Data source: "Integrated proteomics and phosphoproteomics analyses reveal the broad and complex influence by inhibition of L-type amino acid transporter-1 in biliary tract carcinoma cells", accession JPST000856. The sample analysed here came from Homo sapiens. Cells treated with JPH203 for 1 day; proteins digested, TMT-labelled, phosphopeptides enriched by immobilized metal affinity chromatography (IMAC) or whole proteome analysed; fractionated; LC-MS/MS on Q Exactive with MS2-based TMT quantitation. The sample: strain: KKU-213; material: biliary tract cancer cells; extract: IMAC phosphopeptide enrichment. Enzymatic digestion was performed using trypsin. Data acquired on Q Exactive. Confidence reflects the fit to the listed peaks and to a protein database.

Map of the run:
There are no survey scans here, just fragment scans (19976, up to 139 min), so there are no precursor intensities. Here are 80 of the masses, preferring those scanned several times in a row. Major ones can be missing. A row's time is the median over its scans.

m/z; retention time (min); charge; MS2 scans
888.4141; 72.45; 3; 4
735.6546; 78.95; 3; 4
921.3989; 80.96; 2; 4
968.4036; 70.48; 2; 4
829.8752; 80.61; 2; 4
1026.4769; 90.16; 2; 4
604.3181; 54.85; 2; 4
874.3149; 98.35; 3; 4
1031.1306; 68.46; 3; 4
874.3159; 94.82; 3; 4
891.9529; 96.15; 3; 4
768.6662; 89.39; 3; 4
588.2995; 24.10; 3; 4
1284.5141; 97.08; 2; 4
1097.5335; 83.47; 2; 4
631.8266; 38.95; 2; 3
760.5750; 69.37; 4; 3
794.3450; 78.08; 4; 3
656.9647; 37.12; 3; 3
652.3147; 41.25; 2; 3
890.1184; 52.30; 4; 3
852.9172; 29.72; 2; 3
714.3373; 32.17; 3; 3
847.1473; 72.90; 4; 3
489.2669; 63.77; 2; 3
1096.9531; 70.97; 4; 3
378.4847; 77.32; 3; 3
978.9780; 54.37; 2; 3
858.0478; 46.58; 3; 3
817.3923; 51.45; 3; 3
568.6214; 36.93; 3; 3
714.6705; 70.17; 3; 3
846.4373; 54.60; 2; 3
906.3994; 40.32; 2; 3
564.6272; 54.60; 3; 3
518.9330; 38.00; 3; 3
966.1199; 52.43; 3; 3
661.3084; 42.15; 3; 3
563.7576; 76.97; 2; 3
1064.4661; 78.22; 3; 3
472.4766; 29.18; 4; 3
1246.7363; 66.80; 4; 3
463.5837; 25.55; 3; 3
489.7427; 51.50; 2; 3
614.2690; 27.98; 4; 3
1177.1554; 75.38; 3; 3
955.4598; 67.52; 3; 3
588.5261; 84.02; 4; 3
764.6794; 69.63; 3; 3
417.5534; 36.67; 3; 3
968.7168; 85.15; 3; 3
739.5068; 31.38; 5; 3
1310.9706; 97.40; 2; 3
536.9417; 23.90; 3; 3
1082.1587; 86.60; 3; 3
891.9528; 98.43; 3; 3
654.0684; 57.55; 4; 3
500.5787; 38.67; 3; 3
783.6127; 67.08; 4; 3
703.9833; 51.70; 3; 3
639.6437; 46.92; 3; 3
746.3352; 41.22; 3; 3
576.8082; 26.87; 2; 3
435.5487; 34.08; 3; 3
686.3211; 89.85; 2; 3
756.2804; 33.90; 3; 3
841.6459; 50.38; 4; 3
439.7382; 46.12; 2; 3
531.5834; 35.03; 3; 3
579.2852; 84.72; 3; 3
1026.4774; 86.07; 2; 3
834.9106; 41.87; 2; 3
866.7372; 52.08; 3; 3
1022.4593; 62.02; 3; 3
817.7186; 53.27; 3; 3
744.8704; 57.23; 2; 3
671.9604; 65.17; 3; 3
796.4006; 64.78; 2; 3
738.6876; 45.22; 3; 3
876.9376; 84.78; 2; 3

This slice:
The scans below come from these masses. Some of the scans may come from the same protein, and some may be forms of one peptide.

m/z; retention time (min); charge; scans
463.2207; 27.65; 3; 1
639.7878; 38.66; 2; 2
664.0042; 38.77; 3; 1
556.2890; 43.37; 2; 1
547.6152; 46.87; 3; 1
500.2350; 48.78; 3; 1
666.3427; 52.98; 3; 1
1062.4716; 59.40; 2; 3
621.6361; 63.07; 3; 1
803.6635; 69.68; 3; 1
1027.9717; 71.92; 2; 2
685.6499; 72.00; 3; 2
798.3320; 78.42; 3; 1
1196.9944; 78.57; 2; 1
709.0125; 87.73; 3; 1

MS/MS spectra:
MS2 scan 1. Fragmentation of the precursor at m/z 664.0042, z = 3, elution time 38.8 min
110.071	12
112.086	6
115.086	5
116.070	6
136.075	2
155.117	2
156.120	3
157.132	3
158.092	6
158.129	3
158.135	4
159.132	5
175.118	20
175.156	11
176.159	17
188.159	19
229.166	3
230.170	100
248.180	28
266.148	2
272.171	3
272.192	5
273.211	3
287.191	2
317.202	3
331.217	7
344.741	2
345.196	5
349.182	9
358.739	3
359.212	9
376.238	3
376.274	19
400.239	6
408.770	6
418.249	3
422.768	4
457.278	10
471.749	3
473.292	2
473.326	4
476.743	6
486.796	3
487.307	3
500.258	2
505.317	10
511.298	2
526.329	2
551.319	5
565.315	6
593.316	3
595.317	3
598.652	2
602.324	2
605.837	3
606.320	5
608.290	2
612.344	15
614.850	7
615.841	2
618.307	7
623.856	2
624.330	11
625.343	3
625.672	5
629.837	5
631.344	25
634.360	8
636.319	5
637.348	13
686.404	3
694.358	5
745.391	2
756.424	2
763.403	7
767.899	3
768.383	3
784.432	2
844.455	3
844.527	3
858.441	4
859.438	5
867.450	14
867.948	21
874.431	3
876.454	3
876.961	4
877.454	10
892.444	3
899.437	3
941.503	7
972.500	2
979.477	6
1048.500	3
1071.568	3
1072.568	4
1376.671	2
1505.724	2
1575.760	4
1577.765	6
Best candidate: (tmt)-EK(tmt)QS(ph)SEEEEK(tmt) - 98%
From: Zinc transporter SLC39A7 (SLC39A7, Q92504)
Peaks accounted for: 230.17 tag ion, 631.34 p-H3PO4+++, 376.27 y1, 457.28 b4-H3PO4++, 505.32 y2, 359.21 b1, 634.36 y3, 763.40 y4, 331.22 a1, 979.48 y6, 565.32 b6-H3PO4++, 629.84 b7-H3PO4++, 694.36 b8-H3PO4++, 422.77 b3++, 892.44 y5, 487.31 y2-H2O, 844.53 b3, 874.43 y5-H2O, 1048.50 y7-H3PO4, 358.74 b2++, 745.39 y4-H2O

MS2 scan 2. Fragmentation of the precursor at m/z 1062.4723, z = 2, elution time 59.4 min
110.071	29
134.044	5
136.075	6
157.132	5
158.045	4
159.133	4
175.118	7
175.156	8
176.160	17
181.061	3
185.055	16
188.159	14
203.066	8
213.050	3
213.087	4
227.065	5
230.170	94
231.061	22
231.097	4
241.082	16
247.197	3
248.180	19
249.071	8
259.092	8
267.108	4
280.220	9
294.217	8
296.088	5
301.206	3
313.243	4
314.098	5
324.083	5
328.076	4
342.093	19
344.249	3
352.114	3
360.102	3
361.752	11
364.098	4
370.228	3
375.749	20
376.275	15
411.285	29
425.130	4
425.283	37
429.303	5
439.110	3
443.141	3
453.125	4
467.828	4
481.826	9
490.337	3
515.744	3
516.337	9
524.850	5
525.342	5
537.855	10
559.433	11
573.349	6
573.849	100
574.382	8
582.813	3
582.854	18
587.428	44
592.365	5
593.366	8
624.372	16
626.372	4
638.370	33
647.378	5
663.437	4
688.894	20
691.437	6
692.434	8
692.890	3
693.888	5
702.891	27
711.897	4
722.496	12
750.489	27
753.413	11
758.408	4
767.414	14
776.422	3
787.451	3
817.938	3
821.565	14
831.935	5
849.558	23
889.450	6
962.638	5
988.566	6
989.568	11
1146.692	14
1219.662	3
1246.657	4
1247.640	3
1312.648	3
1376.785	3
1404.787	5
Best candidate: (tmt)-K(tmt)YVIS(ph)DEEEEDDD - 99%
From: RNA polymerase-associated protein LEO1 (LEO1, Q8WVC0)
Peaks accounted for: 573.85 b6-H3PO4++, 230.17 tag ion, 587.43 b1, 638.37 b7-H3PO4++, 750.49 b2, 702.89 b8-H3PO4++, 849.56 b3, 231.06 y2-H2O, 342.09 int EDD-H2O, 767.41 b9-H3PO4++, 1146.69 b6-H3PO4, 821.57 a3, 722.50 a2, 559.43 a1, 249.07 y2, 136.08 imm(Y), 889.45 b11-H3PO4++, 134.04 y1, 962.64 b4, 831.94 b10-H3PO4++, 364.10 y3, 360.10 int EDD

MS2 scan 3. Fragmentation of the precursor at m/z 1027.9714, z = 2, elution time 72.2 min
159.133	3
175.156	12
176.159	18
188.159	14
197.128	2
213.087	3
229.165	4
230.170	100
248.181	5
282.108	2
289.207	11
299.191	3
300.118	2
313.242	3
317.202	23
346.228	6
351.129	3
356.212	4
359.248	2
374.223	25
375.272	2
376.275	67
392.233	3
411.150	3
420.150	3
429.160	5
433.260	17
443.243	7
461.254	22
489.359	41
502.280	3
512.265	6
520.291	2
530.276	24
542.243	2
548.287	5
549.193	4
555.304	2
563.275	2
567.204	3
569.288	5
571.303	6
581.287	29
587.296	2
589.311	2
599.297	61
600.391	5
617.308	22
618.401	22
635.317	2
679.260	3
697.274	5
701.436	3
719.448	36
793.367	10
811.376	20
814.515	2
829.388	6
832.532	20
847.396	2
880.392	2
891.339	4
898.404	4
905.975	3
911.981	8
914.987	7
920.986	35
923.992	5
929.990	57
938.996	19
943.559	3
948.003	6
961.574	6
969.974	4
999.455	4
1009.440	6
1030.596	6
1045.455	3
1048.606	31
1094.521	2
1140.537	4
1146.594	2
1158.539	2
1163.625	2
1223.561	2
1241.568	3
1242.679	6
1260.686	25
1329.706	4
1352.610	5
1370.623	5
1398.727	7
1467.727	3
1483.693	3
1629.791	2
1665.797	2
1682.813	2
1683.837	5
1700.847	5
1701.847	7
Best candidate: (tmt)-SGSS(ph)S(ph)PDSEITELK(tmt) - 60%; alternatively (tmt)-SGSSS(ph)PDS(ph)EITELK(tmt) - 35%; alternatively (tmt)-SGSS(ph)SPDS(ph)EITELK(tmt) - 5%
The site of the modification is ambiguous.
From: CTP synthase 1 (CTPS1, P17812)
Peaks accounted for under the best match: 230.17 tag ion, 376.28 y1, 489.36 y2, 719.45 y4, 1048.61 y7, 1260.69 y9, 374.22 b2, 530.28 b4-H3PO4, 317.20 b1, 618.40 y3, 461.25 b3, 832.53 y5, 433.26 a3, 289.21 a1, 443.24 b3-H2O, 346.23 a2, 1030.60 y7-H2O, 1242.68 y9-H2O, 961.57 y6, 429.16 int PDSE, 697.27 b5-H3PO4, 600.39 y3-H2O, 1329.71 y10-H3PO4, 356.21 b2-H2O, 213.09 int PD, 943.56 y6-H2O, 701.44 y4-H2O, 300.12 int PDS, 814.52 y5-H2O, 1163.63 y8, 282.11 int PDS-H2O, 359.25 y1-NH3, 542.24 int PDSEI

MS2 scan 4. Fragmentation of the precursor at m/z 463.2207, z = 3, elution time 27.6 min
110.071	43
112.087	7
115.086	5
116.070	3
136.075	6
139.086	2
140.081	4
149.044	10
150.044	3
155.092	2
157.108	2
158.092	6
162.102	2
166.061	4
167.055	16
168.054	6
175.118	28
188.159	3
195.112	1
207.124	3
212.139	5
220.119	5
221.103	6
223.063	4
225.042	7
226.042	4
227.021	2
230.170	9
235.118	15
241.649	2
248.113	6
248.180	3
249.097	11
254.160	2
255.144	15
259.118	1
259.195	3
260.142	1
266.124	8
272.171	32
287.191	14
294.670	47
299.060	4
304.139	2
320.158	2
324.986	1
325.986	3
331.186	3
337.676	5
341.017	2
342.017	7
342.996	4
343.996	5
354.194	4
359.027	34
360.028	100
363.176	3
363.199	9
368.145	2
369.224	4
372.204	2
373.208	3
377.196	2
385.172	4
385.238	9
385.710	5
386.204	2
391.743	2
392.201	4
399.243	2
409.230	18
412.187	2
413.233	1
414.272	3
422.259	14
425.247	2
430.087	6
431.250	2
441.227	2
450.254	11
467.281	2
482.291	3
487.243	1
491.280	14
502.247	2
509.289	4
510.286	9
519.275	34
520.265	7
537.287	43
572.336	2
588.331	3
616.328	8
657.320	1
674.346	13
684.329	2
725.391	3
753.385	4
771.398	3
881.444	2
Best candidate: (tmt)-GYS(ph)PHQHPR - 99%
From: Protein Shroom2 (SHROOM2, Q13796)
Peaks accounted for: 110.07 imm(H), 537.29 y4, 519.28 b3-H3PO4, 272.17 y2, 175.12 y1, 409.23 y3, 255.14 y2-NH3, 422.26 a2, 287.19 b1, 674.35 y5, 450.25 b2, 230.17 tag ion, 616.33 b4-H3PO4, 520.27 y4-NH3, 112.09 imm(R-NH3), 136.08 imm(Y), 158.09 y1-NH3, 337.68 y5++, 392.20 y3-NH3, 753.39 b5-H3PO4, 771.40 y6, 259.20 a1, 363.18 int PHQ, 254.16 y2-H2O, 377.20 b5-H3PO4++, 441.23 b6-H3PO4++, 157.11 y1-H2O, 881.44 b6-H3PO4, 386.20 y6++, 502.25 y8-H3PO4++, 657.32 y5-NH3

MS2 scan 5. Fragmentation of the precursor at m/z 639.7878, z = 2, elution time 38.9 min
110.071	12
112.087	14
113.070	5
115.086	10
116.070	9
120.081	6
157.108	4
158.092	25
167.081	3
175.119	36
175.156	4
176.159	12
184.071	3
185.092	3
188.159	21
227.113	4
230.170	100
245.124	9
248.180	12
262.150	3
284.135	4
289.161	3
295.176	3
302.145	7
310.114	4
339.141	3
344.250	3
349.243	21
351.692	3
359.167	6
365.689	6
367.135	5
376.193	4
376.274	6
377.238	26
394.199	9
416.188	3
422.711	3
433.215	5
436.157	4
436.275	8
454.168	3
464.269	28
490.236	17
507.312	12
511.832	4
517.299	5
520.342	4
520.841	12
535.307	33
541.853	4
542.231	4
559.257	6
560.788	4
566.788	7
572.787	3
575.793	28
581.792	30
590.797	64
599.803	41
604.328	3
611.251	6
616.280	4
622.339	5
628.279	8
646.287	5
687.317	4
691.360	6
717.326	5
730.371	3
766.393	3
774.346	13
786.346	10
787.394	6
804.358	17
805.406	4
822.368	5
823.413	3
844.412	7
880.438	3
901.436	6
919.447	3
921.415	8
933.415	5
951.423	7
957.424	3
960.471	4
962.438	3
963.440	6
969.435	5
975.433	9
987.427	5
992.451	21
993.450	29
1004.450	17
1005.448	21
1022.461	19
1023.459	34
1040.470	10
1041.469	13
Best candidate: (tmt)-FSASS(ph)GGGGSR - 98%
From: Eukaryotic translation initiation factor 4 gamma 2 (EIF4G2, P78344)
Peaks accounted for: 230.17 tag ion, 590.80 p-H3PO4++, 175.12 y1, 535.31 b3, 464.27 b2, 377.24 b1, 158.09 y1-NH3, 349.24 a1, 490.24 y6, 804.36 y10-H3PO4, 112.09 imm(R-NH3), 507.31 a3, 245.12 y2-NH3, 436.28 a2, 302.15 y3-NH3, 359.17 y4-NH3, 559.26 y7-H3PO4, 691.36 b5-H3PO4, 120.08 imm(F), 717.33 y9-H3PO4, 622.34 b4, 433.22 y5, 517.30 b3-H2O, 646.29 y8-H3PO4, 157.11 y1-H2O, 376.19 y4, 805.41 b7-H3PO4, 604.33 b4-H2O, 919.45 b9-H3PO4, 416.19 y5-NH3, 262.15 y2

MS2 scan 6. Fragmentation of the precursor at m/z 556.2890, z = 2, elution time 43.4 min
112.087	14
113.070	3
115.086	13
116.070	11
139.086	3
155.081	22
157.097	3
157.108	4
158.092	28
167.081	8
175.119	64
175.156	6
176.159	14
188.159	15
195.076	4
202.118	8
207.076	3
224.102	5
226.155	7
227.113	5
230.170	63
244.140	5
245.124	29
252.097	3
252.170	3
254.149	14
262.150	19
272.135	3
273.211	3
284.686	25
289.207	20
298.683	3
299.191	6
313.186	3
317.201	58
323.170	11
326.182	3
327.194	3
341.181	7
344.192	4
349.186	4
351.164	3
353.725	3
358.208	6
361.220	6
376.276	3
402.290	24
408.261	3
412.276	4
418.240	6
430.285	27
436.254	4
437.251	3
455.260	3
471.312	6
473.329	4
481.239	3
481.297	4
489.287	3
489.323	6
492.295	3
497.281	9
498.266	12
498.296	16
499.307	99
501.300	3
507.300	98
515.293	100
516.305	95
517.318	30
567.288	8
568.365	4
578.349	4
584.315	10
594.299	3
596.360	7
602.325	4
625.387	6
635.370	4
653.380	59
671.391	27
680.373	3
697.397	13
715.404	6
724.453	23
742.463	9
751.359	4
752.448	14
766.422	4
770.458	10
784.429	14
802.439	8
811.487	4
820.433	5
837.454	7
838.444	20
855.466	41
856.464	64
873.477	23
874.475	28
Best candidate: (tmt)-SLS(ph)PGVSR - 99%
From: Apoptotic chromatin condensation inducer in the nucleus (ACIN1, Q9UKV3)
Peaks accounted for: 515.29 y5, 499.31 b3-H3PO4, 507.30 p-H3PO4++, 175.12 y1, 230.17 tag ion, 653.38 b5-H3PO4, 317.20 b1, 245.12 y2-NH3, 158.09 y1-NH3, 430.29 b2, 402.29 a2, 155.08 int PG, 289.21 a1, 262.15 y2, 254.15 int PGV, 112.09 imm(R-NH3), 752.45 b6-H3PO4, 697.40 y7-H3PO4, 498.27 y5-NH3, 584.32 y6-H3PO4, 497.28 y5-H2O, 341.18 int PGVS, 596.36 b4-H3PO4, 361.22 y3, 418.24 y4, 244.14 y2-H2O, 157.11 y1-H2O, 751.36 b5, 412.28 b2-H2O, 344.19 y3-NH3, 157.10 int GV

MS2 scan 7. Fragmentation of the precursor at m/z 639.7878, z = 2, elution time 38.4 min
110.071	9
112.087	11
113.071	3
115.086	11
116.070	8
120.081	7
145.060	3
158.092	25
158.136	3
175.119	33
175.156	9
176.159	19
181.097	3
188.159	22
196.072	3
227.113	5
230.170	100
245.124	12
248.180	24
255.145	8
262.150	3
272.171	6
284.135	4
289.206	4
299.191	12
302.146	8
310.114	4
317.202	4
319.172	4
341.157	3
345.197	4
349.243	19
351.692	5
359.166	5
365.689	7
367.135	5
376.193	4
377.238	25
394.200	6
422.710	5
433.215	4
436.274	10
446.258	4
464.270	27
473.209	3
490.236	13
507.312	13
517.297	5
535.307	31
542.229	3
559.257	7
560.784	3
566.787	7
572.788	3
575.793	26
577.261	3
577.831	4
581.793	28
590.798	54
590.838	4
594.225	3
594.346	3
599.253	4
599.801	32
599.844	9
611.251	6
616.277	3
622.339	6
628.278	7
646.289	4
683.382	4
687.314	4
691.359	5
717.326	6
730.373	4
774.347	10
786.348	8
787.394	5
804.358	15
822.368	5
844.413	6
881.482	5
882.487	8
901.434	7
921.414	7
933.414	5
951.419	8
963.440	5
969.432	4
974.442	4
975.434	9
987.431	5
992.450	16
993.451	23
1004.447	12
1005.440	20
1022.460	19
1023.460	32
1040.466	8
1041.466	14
Same precursor as scan 5. Shared peaks include that scan's b2, b3, b4, y1, y2, y4, y5 and y6.
Best candidate: (tmt)-FSASS(ph)GGGGSR - 98%
From: Eukaryotic translation initiation factor 4 gamma 2 (EIF4G2, P78344)
Peaks accounted for: 230.17 tag ion, 590.80 p-H3PO4++, 175.12 y1, 535.31 b3, 464.27 b2, 158.09 y1-NH3, 377.24 b1, 349.24 a1, 804.36 y10-H3PO4, 490.24 y6, 507.31 a3, 245.12 y2-NH3, 112.09 imm(R-NH3), 436.27 a2, 302.15 y3-NH3, 120.08 imm(F), 559.26 y7-H3PO4, 622.34 b4, 717.33 y9-H3PO4, 691.36 b5-H3PO4, 517.30 b3-H2O, 359.17 y4-NH3, 446.26 b2-H2O, 433.22 y5, 319.17 y3, 376.19 y4, 646.29 y8-H3PO4, 594.35 a4, 473.21 y6-NH3, 262.15 y2

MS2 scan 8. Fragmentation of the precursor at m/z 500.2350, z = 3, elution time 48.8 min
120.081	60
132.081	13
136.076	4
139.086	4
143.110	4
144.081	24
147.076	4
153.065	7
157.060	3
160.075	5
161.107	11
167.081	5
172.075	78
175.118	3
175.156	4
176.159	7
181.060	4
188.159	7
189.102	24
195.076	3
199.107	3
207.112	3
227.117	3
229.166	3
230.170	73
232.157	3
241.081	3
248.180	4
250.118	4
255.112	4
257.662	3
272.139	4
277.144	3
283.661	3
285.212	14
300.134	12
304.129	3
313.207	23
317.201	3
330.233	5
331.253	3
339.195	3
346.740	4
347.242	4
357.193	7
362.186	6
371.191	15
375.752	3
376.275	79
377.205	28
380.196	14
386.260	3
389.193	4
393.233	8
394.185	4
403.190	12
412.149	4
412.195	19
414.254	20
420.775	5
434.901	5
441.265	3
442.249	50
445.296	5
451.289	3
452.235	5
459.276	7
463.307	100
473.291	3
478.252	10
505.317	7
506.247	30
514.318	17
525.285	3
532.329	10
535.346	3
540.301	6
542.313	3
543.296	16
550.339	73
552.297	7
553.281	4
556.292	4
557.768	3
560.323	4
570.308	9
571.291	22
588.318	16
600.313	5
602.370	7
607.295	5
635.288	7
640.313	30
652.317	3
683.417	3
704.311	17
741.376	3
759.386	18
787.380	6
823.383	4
Best candidate: (tmt)-M(ox)EES(ph)FSSK(tmt) - 99%
From: Lamina-associated polypeptide 2, isoforms beta/gamma (TMPO, P42167)
Peaks accounted for: 463.31 y2, 376.28 y1, 550.34 y3, 230.17 tag ion, 120.08 imm(F), 442.25 b2-CH4SO, 506.25 b2, 377.21 b1, 571.29 b3-CH4SO, 704.31 b4-H3PO4, 478.25 a2, 532.33 y3-H2O, 635.29 b3, 445.30 y2-H2O, 607.30 a3, 232.16 y2++

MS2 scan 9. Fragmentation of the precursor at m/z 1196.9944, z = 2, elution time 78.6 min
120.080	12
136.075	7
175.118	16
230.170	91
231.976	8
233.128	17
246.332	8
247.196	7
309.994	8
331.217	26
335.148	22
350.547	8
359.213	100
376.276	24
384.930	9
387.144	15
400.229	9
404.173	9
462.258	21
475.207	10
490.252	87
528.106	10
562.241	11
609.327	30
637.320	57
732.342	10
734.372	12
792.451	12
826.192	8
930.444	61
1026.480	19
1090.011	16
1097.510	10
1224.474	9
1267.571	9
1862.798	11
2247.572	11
Best candidate: (tmt)-EMFPYEAST(ph)PTGISAS(ph)C(cam)R - 75%; alternatively (tmt)-EMFPYEAS(ph)TPTGISAS(ph)C(cam)R - 20%
The site of the modification is ambiguous.
From: Lamina-associated polypeptide 2, isoforms beta/gamma (TMPO, P42167)
Peaks accounted for under the best match: 359.21 b1, 230.17 tag ion, 490.25 b2, 930.44 y9-H3PO4, 637.32 b3, 609.33 a3, 331.22 a1, 335.15 y2, 462.26 a2, 1026.48 b6, 175.12 y1, 120.08 imm(F), 734.37 b4, 562.24 y5-H3PO4, 1097.51 b7, 475.21 y4-H3PO4, 732.34 y7-H3PO4, 1267.57 b9-H3PO4, 404.17 y3-H3PO4, 136.08 imm(Y)

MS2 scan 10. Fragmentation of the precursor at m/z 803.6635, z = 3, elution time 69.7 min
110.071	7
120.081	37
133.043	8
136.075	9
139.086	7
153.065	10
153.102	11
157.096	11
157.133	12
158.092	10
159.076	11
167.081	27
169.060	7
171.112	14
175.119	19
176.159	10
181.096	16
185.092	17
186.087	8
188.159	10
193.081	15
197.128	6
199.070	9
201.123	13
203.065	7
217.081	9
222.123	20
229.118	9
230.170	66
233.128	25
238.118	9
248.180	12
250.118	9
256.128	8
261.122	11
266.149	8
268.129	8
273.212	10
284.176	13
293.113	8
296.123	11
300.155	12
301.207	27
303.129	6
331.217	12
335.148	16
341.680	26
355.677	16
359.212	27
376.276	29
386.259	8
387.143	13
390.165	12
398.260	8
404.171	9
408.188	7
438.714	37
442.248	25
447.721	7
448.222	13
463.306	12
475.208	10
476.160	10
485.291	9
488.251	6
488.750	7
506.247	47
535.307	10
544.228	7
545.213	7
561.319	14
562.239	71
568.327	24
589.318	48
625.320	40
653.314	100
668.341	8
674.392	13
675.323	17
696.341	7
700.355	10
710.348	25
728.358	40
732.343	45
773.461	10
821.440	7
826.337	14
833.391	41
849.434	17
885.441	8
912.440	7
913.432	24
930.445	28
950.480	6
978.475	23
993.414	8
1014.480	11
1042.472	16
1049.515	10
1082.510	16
Best candidate: (tmt)-EM(ox)FPYEAST(ph)PTGISAS(ph)C(cam)R - 60%; alternatively (tmt)-EM(ox)FPYEAS(ph)TPTGISAS(ph)C(cam)R - 35%
The site of the modification is ambiguous.
From: Lamina-associated polypeptide 2, isoforms beta/gamma (TMPO, P42167)
Peaks accounted for under the best match: 653.31 b3, 562.24 y5-H3PO4, 230.17 tag ion, 589.32 b3-CH4SO, 506.25 b2, 732.34 y7-H3PO4, 833.39 y8-H3PO4, 625.32 a3, 120.08 imm(F), 930.45 y9-H3PO4, 359.21 b1, 442.25 b2-CH4SO, 913.43 b5, 978.48 b6-CH4SO, 175.12 y1, 675.32 y6-H3PO4, 849.43 b5-CH4SO, 335.15 y2, 1042.47 b6, 331.22 a1, 390.17 int PYE, 1014.48 a6, 158.09 y1-NH3, 475.21 y4-H3PO4, 1049.52 b7-CH4SO, 238.12 int PTG-H2O, 136.08 imm(Y), 404.17 y3-H3PO4, 885.44 a5, 256.13 int PTG, 133.04 imm(C(cam)), 408.19 int FPY

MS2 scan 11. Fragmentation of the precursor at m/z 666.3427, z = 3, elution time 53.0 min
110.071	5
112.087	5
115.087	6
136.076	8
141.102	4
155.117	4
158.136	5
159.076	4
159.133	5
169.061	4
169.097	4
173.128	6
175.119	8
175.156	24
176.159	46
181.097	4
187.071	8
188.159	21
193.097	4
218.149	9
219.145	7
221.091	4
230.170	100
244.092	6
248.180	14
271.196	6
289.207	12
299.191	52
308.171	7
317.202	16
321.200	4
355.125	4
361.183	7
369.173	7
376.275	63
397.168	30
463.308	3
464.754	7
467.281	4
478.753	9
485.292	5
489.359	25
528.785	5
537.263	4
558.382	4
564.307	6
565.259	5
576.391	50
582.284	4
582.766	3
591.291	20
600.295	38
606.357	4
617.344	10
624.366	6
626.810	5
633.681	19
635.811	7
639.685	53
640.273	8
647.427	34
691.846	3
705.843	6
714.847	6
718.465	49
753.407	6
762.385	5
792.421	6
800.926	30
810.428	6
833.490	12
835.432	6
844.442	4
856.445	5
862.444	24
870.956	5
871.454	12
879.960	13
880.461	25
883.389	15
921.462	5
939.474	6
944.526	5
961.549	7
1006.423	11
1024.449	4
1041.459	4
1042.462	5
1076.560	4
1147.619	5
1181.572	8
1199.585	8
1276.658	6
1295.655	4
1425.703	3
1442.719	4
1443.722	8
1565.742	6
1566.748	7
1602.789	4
Best candidate: (tmt)-S(ph)PAREGEQDAASLK(tmt) - 99%
From: Zinc finger CCCH domain-containing protein 4 (ZC3H4, Q9UPT8)
Peaks accounted for: 230.17 tag ion, 376.28 y1, 576.39 y3, 718.47 y5, 647.43 y4, 397.17 b1, 800.93 y13++, 489.36 y2, 591.29 b9-H3PO4++, 633.68 p-H3PO4+++, 833.49 y6, 640.27 b9++, 1181.57 b9-H3PO4, 369.17 a1, 961.55 y7, 361.18 b4++, 792.42 y13-NH3++, 1276.66 y10, 705.84 b12-H3PO4++, 112.09 imm(R-NH3), 944.53 y7-NH3, 565.26 b3, 626.81 b10-H3PO4++, 1147.62 y9, 762.39 b13-H3PO4++, 537.26 a3, 467.28 b3-H3PO4, 558.38 y3-H2O, 582.77 b8++

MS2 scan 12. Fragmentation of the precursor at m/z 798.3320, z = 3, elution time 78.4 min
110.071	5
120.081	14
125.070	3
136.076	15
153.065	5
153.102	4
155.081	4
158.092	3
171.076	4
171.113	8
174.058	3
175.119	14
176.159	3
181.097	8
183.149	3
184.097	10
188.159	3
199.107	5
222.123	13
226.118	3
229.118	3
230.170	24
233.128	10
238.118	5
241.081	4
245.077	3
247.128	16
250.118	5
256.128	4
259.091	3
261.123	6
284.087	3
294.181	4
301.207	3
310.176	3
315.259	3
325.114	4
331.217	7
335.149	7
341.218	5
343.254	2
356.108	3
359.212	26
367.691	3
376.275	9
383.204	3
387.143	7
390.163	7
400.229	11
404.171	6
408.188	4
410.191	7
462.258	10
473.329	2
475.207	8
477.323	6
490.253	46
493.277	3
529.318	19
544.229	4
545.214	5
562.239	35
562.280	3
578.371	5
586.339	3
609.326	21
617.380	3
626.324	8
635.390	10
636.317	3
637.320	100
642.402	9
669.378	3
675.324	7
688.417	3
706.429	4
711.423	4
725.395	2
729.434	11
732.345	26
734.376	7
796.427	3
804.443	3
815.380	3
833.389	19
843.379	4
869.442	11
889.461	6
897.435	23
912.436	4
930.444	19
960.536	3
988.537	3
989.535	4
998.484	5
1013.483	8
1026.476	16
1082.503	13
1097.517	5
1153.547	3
Best candidate: (tmt)-EMFPYEAST(ph)PTGISAS(ph)C(cam)R - 75%; alternatively (tmt)-EMFPYEAS(ph)TPTGISAS(ph)C(cam)R - 25%
The site of the modification is ambiguous.
From: Lamina-associated polypeptide 2, isoforms beta/gamma (TMPO, P42167)
Peaks accounted for under the best match: 637.32 b3, 490.25 b2, 562.24 y5-H3PO4, 359.21 b1, 732.35 y7-H3PO4, 230.17 tag ion, 897.44 b5, 609.33 a3, 930.44 y9-H3PO4, 833.39 y8-H3PO4, 1026.48 b6, 136.08 imm(Y), 120.08 imm(F), 175.12 y1, 869.44 a5, 233.13 int PY-CO, 462.26 a2, 171.11 int GI, 181.10 int PT-H2O, 475.21 y4-H3PO4, 675.32 y6-H3PO4, 390.16 int PYE, 335.15 y2, 331.22 a1, 734.38 b4, 404.17 y3-H3PO4, 261.12 int PY, 238.12 int PTG-H2O, 1097.52 b7, 998.48 a6, 199.11 int PT, 256.13 int PTG, 158.09 y1-NH3

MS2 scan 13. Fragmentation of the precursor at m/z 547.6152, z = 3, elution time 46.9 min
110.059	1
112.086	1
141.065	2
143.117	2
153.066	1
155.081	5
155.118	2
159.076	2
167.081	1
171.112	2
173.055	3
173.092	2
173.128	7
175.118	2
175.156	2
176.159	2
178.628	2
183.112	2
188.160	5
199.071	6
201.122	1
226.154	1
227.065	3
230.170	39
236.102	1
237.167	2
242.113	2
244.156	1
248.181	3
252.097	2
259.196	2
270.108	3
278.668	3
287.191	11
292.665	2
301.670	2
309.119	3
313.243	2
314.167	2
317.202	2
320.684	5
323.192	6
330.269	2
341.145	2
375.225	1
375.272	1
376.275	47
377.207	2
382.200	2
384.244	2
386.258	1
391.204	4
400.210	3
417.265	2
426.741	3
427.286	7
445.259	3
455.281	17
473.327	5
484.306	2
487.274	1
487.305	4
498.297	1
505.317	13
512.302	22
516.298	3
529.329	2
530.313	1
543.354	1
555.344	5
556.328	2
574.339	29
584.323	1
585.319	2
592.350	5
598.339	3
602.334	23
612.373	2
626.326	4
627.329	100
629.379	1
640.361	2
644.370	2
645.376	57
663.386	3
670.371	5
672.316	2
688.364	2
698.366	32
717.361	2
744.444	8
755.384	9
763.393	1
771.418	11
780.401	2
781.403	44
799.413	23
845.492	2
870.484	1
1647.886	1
Best candidate: (tmt)-GPAGDATVAS(ph)EK(tmt) - 99%
From: Neutral amino acid transporter B(0) (SLC1A5, Q15758)
Peaks accounted for: 627.33 b5, 645.38 y4-H3PO4, 376.28 y1, 781.40 b7-H2O, 230.17 tag ion, 698.37 b6, 574.34 y3-H3PO4, 799.41 b7, 512.30 b4, 455.28 b3, 505.32 y2, 771.42 a7, 287.19 b1, 744.44 y5-H3PO4, 173.13 int TV-CO, 427.29 a3, 323.19 y4-H3PO4++, 670.37 a6, 155.08 int AT-H2O, 487.31 y2-H2O, 173.06 int GD, 672.32 y3, 259.20 a1, 384.24 b2, 143.12 int VA-CO, 341.15 int PAGD, 183.11 int TV-H2O, 171.11 int VA, 845.49 y6-H3PO4, 484.31 a4, 173.09 int AT, 201.12 int TV, 244.16 y2-H2O++

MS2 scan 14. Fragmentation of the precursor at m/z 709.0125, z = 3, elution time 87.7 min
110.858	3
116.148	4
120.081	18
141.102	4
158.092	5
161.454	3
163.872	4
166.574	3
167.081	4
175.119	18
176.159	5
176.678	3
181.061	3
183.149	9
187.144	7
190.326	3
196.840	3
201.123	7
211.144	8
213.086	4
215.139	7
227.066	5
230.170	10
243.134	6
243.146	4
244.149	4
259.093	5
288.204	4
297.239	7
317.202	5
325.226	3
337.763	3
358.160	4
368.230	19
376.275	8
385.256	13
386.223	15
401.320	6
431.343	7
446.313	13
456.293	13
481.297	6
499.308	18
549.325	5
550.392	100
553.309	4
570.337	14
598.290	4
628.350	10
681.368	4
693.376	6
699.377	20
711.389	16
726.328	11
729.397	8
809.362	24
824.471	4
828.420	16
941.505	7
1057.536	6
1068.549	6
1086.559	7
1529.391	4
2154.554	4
Best candidate: (tmt)-SS(ph)LETLEDIEENAPLR - 98%
From: CDK5 and ABL1 enzyme substrate 1 (CABLES1, Q8TDN4)
Peaks accounted for: 809.36 b5-H2O, 699.38 y6, 368.23 y3-NH3, 175.12 y1, 499.31 b3-H3PO4, 828.42 y7, 386.22 b2-H3PO4, 570.34 y5, 456.29 y4, 385.26 y3, 726.33 b4, 230.17 tag ion, 628.35 b4-H3PO4, 183.15 int PL-CO, 211.14 int PL, 729.40 b5-H3PO4, 187.14 int TL-CO, 1086.56 b8-H3PO4, 215.14 int TL, 941.51 y8, 243.13 int LE, 317.20 b1, 259.09 int EE, 158.09 y1-NH3, 681.37 y6-H2O, 288.20 y2, 553.31 y5-NH3, 358.16 int LED

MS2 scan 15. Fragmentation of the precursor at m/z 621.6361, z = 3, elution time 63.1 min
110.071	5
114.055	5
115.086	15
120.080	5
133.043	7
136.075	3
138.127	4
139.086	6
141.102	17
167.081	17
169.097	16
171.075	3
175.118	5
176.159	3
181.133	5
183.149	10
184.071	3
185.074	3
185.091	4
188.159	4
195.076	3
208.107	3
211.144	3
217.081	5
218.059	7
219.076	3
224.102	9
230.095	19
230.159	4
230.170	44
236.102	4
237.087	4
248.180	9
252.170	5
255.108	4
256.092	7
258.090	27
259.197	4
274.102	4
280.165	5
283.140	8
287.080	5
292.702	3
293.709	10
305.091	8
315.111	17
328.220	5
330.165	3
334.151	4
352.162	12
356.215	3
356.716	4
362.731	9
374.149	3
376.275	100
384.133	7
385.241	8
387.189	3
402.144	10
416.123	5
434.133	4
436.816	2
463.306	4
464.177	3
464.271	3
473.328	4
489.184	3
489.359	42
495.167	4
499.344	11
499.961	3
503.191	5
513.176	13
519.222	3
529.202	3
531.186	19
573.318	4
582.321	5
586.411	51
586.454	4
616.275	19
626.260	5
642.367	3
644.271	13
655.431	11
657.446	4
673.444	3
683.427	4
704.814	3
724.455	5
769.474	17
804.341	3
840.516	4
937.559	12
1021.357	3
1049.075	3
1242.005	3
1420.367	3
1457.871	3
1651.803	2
Best candidate: (ac)-AAPC(cam)GSELPANS(ph)PLK(tmt) - 99%
From: Myb/SANT-like DNA-binding domain-containing protein 2 (MSANTD2, Q6P1R3)
Peaks accounted for: 376.28 y1, 586.41 y3, 230.17 tag ion, 489.36 y2, 531.19 int PC(cam)GSE, 769.47 y5-H3PO4, 167.08 b2-H2O, 315.11 int PC(cam)G, 644.27 int PC(cam)GSEL, 937.56 y7-H3PO4, 655.43 y4-H3PO4, 293.71 y3++, 402.14 int PC(cam)GS, 385.24 y5-H3PO4++, 283.14 int PAN, 305.09 int C(cam)GS, 133.04 imm(C(cam)), 256.09 int GSE-H2O, 114.06 b1, 287.08 int C(cam)GS-H2O, 328.22 y4-H3PO4++, 840.52 y6-H3PO4, 185.09 b2, 274.10 int GSE, 434.13 int C(cam)GSE, 330.17 int SEL, 387.19 int GSEL

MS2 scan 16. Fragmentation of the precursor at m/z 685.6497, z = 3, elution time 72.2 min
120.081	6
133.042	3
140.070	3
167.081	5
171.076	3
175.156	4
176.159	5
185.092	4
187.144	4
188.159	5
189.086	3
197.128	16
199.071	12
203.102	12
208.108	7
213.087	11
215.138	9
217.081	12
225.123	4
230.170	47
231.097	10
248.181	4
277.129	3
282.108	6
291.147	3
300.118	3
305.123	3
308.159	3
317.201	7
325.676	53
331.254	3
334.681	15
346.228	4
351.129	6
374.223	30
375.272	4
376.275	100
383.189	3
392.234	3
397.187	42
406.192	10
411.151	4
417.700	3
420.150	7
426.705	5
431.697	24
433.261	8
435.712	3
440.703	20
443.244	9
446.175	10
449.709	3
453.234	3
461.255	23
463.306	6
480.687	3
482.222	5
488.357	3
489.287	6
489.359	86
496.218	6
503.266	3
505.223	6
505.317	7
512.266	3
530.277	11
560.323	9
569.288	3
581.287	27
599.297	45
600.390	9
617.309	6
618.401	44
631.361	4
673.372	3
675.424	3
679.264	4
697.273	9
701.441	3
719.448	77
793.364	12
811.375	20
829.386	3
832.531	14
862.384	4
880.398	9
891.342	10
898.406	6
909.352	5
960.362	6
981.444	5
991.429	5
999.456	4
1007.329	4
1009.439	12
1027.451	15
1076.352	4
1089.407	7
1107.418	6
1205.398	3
Best candidate: (tmt)-SGSS(ph)S(ph)PDSEITELK(tmt) - 80%; alternatively (tmt)-SGSSS(ph)PDS(ph)EITELK(tmt) - 15%
The site of the modification is ambiguous.
From: CTP synthase 1 (CTPS1, P17812)
Peaks accounted for under the best match: 376.28 y1, 489.36 y2, 719.45 y4, 230.17 tag ion, 618.40 y3, 374.22 b2, 461.26 b3, 832.53 y5, 530.28 b4-H3PO4, 697.27 b5-H3PO4, 443.24 b3-H2O, 600.39 y3-H2O, 433.26 a3, 317.20 b1, 282.11 int PDS-H2O, 909.35 b7-H3PO4, 1076.35 b8-H2O, 1007.33 b7, 346.23 a2, 701.44 y4-H2O, 1205.40 b9-H2O, 300.12 int PDS

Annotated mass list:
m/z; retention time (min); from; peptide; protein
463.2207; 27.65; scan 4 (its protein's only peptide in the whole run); (tmt)-GYS(ph)PHQHPR; SHROOM2 (rests on one peptide)
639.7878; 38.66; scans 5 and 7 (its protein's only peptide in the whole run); (tmt)-FSASS(ph)GGGGSR; EIF4G2 (rests on one peptide)
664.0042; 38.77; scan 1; (tmt)-EK(tmt)QS(ph)SEEEEK(tmt); SLC39A7
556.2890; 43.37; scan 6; (tmt)-SLS(ph)PGVSR; ACIN1
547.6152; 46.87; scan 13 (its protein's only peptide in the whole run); (tmt)-GPAGDATVAS(ph)EK(tmt); SLC1A5 (rests on one peptide)
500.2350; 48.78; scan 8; (tmt)-M(ox)EES(ph)FSSK(tmt); TMPO
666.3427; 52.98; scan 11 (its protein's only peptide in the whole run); (tmt)-S(ph)PAREGEQDAASLK(tmt); ZC3H4 (rests on one peptide)
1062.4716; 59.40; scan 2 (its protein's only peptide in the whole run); (tmt)-K(tmt)YVIS(ph)DEEEEDDD; LEO1 (rests on one peptide)
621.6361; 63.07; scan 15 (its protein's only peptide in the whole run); (ac)-AAPC(cam)GSELPANS(ph)PLK(tmt); MSANTD2 (rests on one peptide)
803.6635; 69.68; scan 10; (tmt)-EM(ox)FPYEAST(ph)PTGISAS(ph)C(cam)R (site uncertain); TMPO
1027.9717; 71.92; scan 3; (tmt)-SGSS(ph)S(ph)PDSEITELK(tmt) (site uncertain); CTPS1
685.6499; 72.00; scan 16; (tmt)-SGSS(ph)S(ph)PDSEITELK(tmt) (site uncertain); CTPS1
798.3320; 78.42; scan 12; (tmt)-EMFPYEAST(ph)PTGISAS(ph)C(cam)R (site uncertain); TMPO
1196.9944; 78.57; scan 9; (tmt)-EMFPYEAST(ph)PTGISAS(ph)C(cam)R (site uncertain); TMPO
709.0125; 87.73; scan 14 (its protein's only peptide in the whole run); (tmt)-SS(ph)LETLEDIEENAPLR; CABLES1 (rests on one peptide)

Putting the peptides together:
- Scans 8, 9, 10 and 12: 2 peptides of Lamina-associated polypeptide 2, isoforms beta/gamma (TMPO, P42167). These scans cover residues 347-364 and 382-389 of its 454 residues.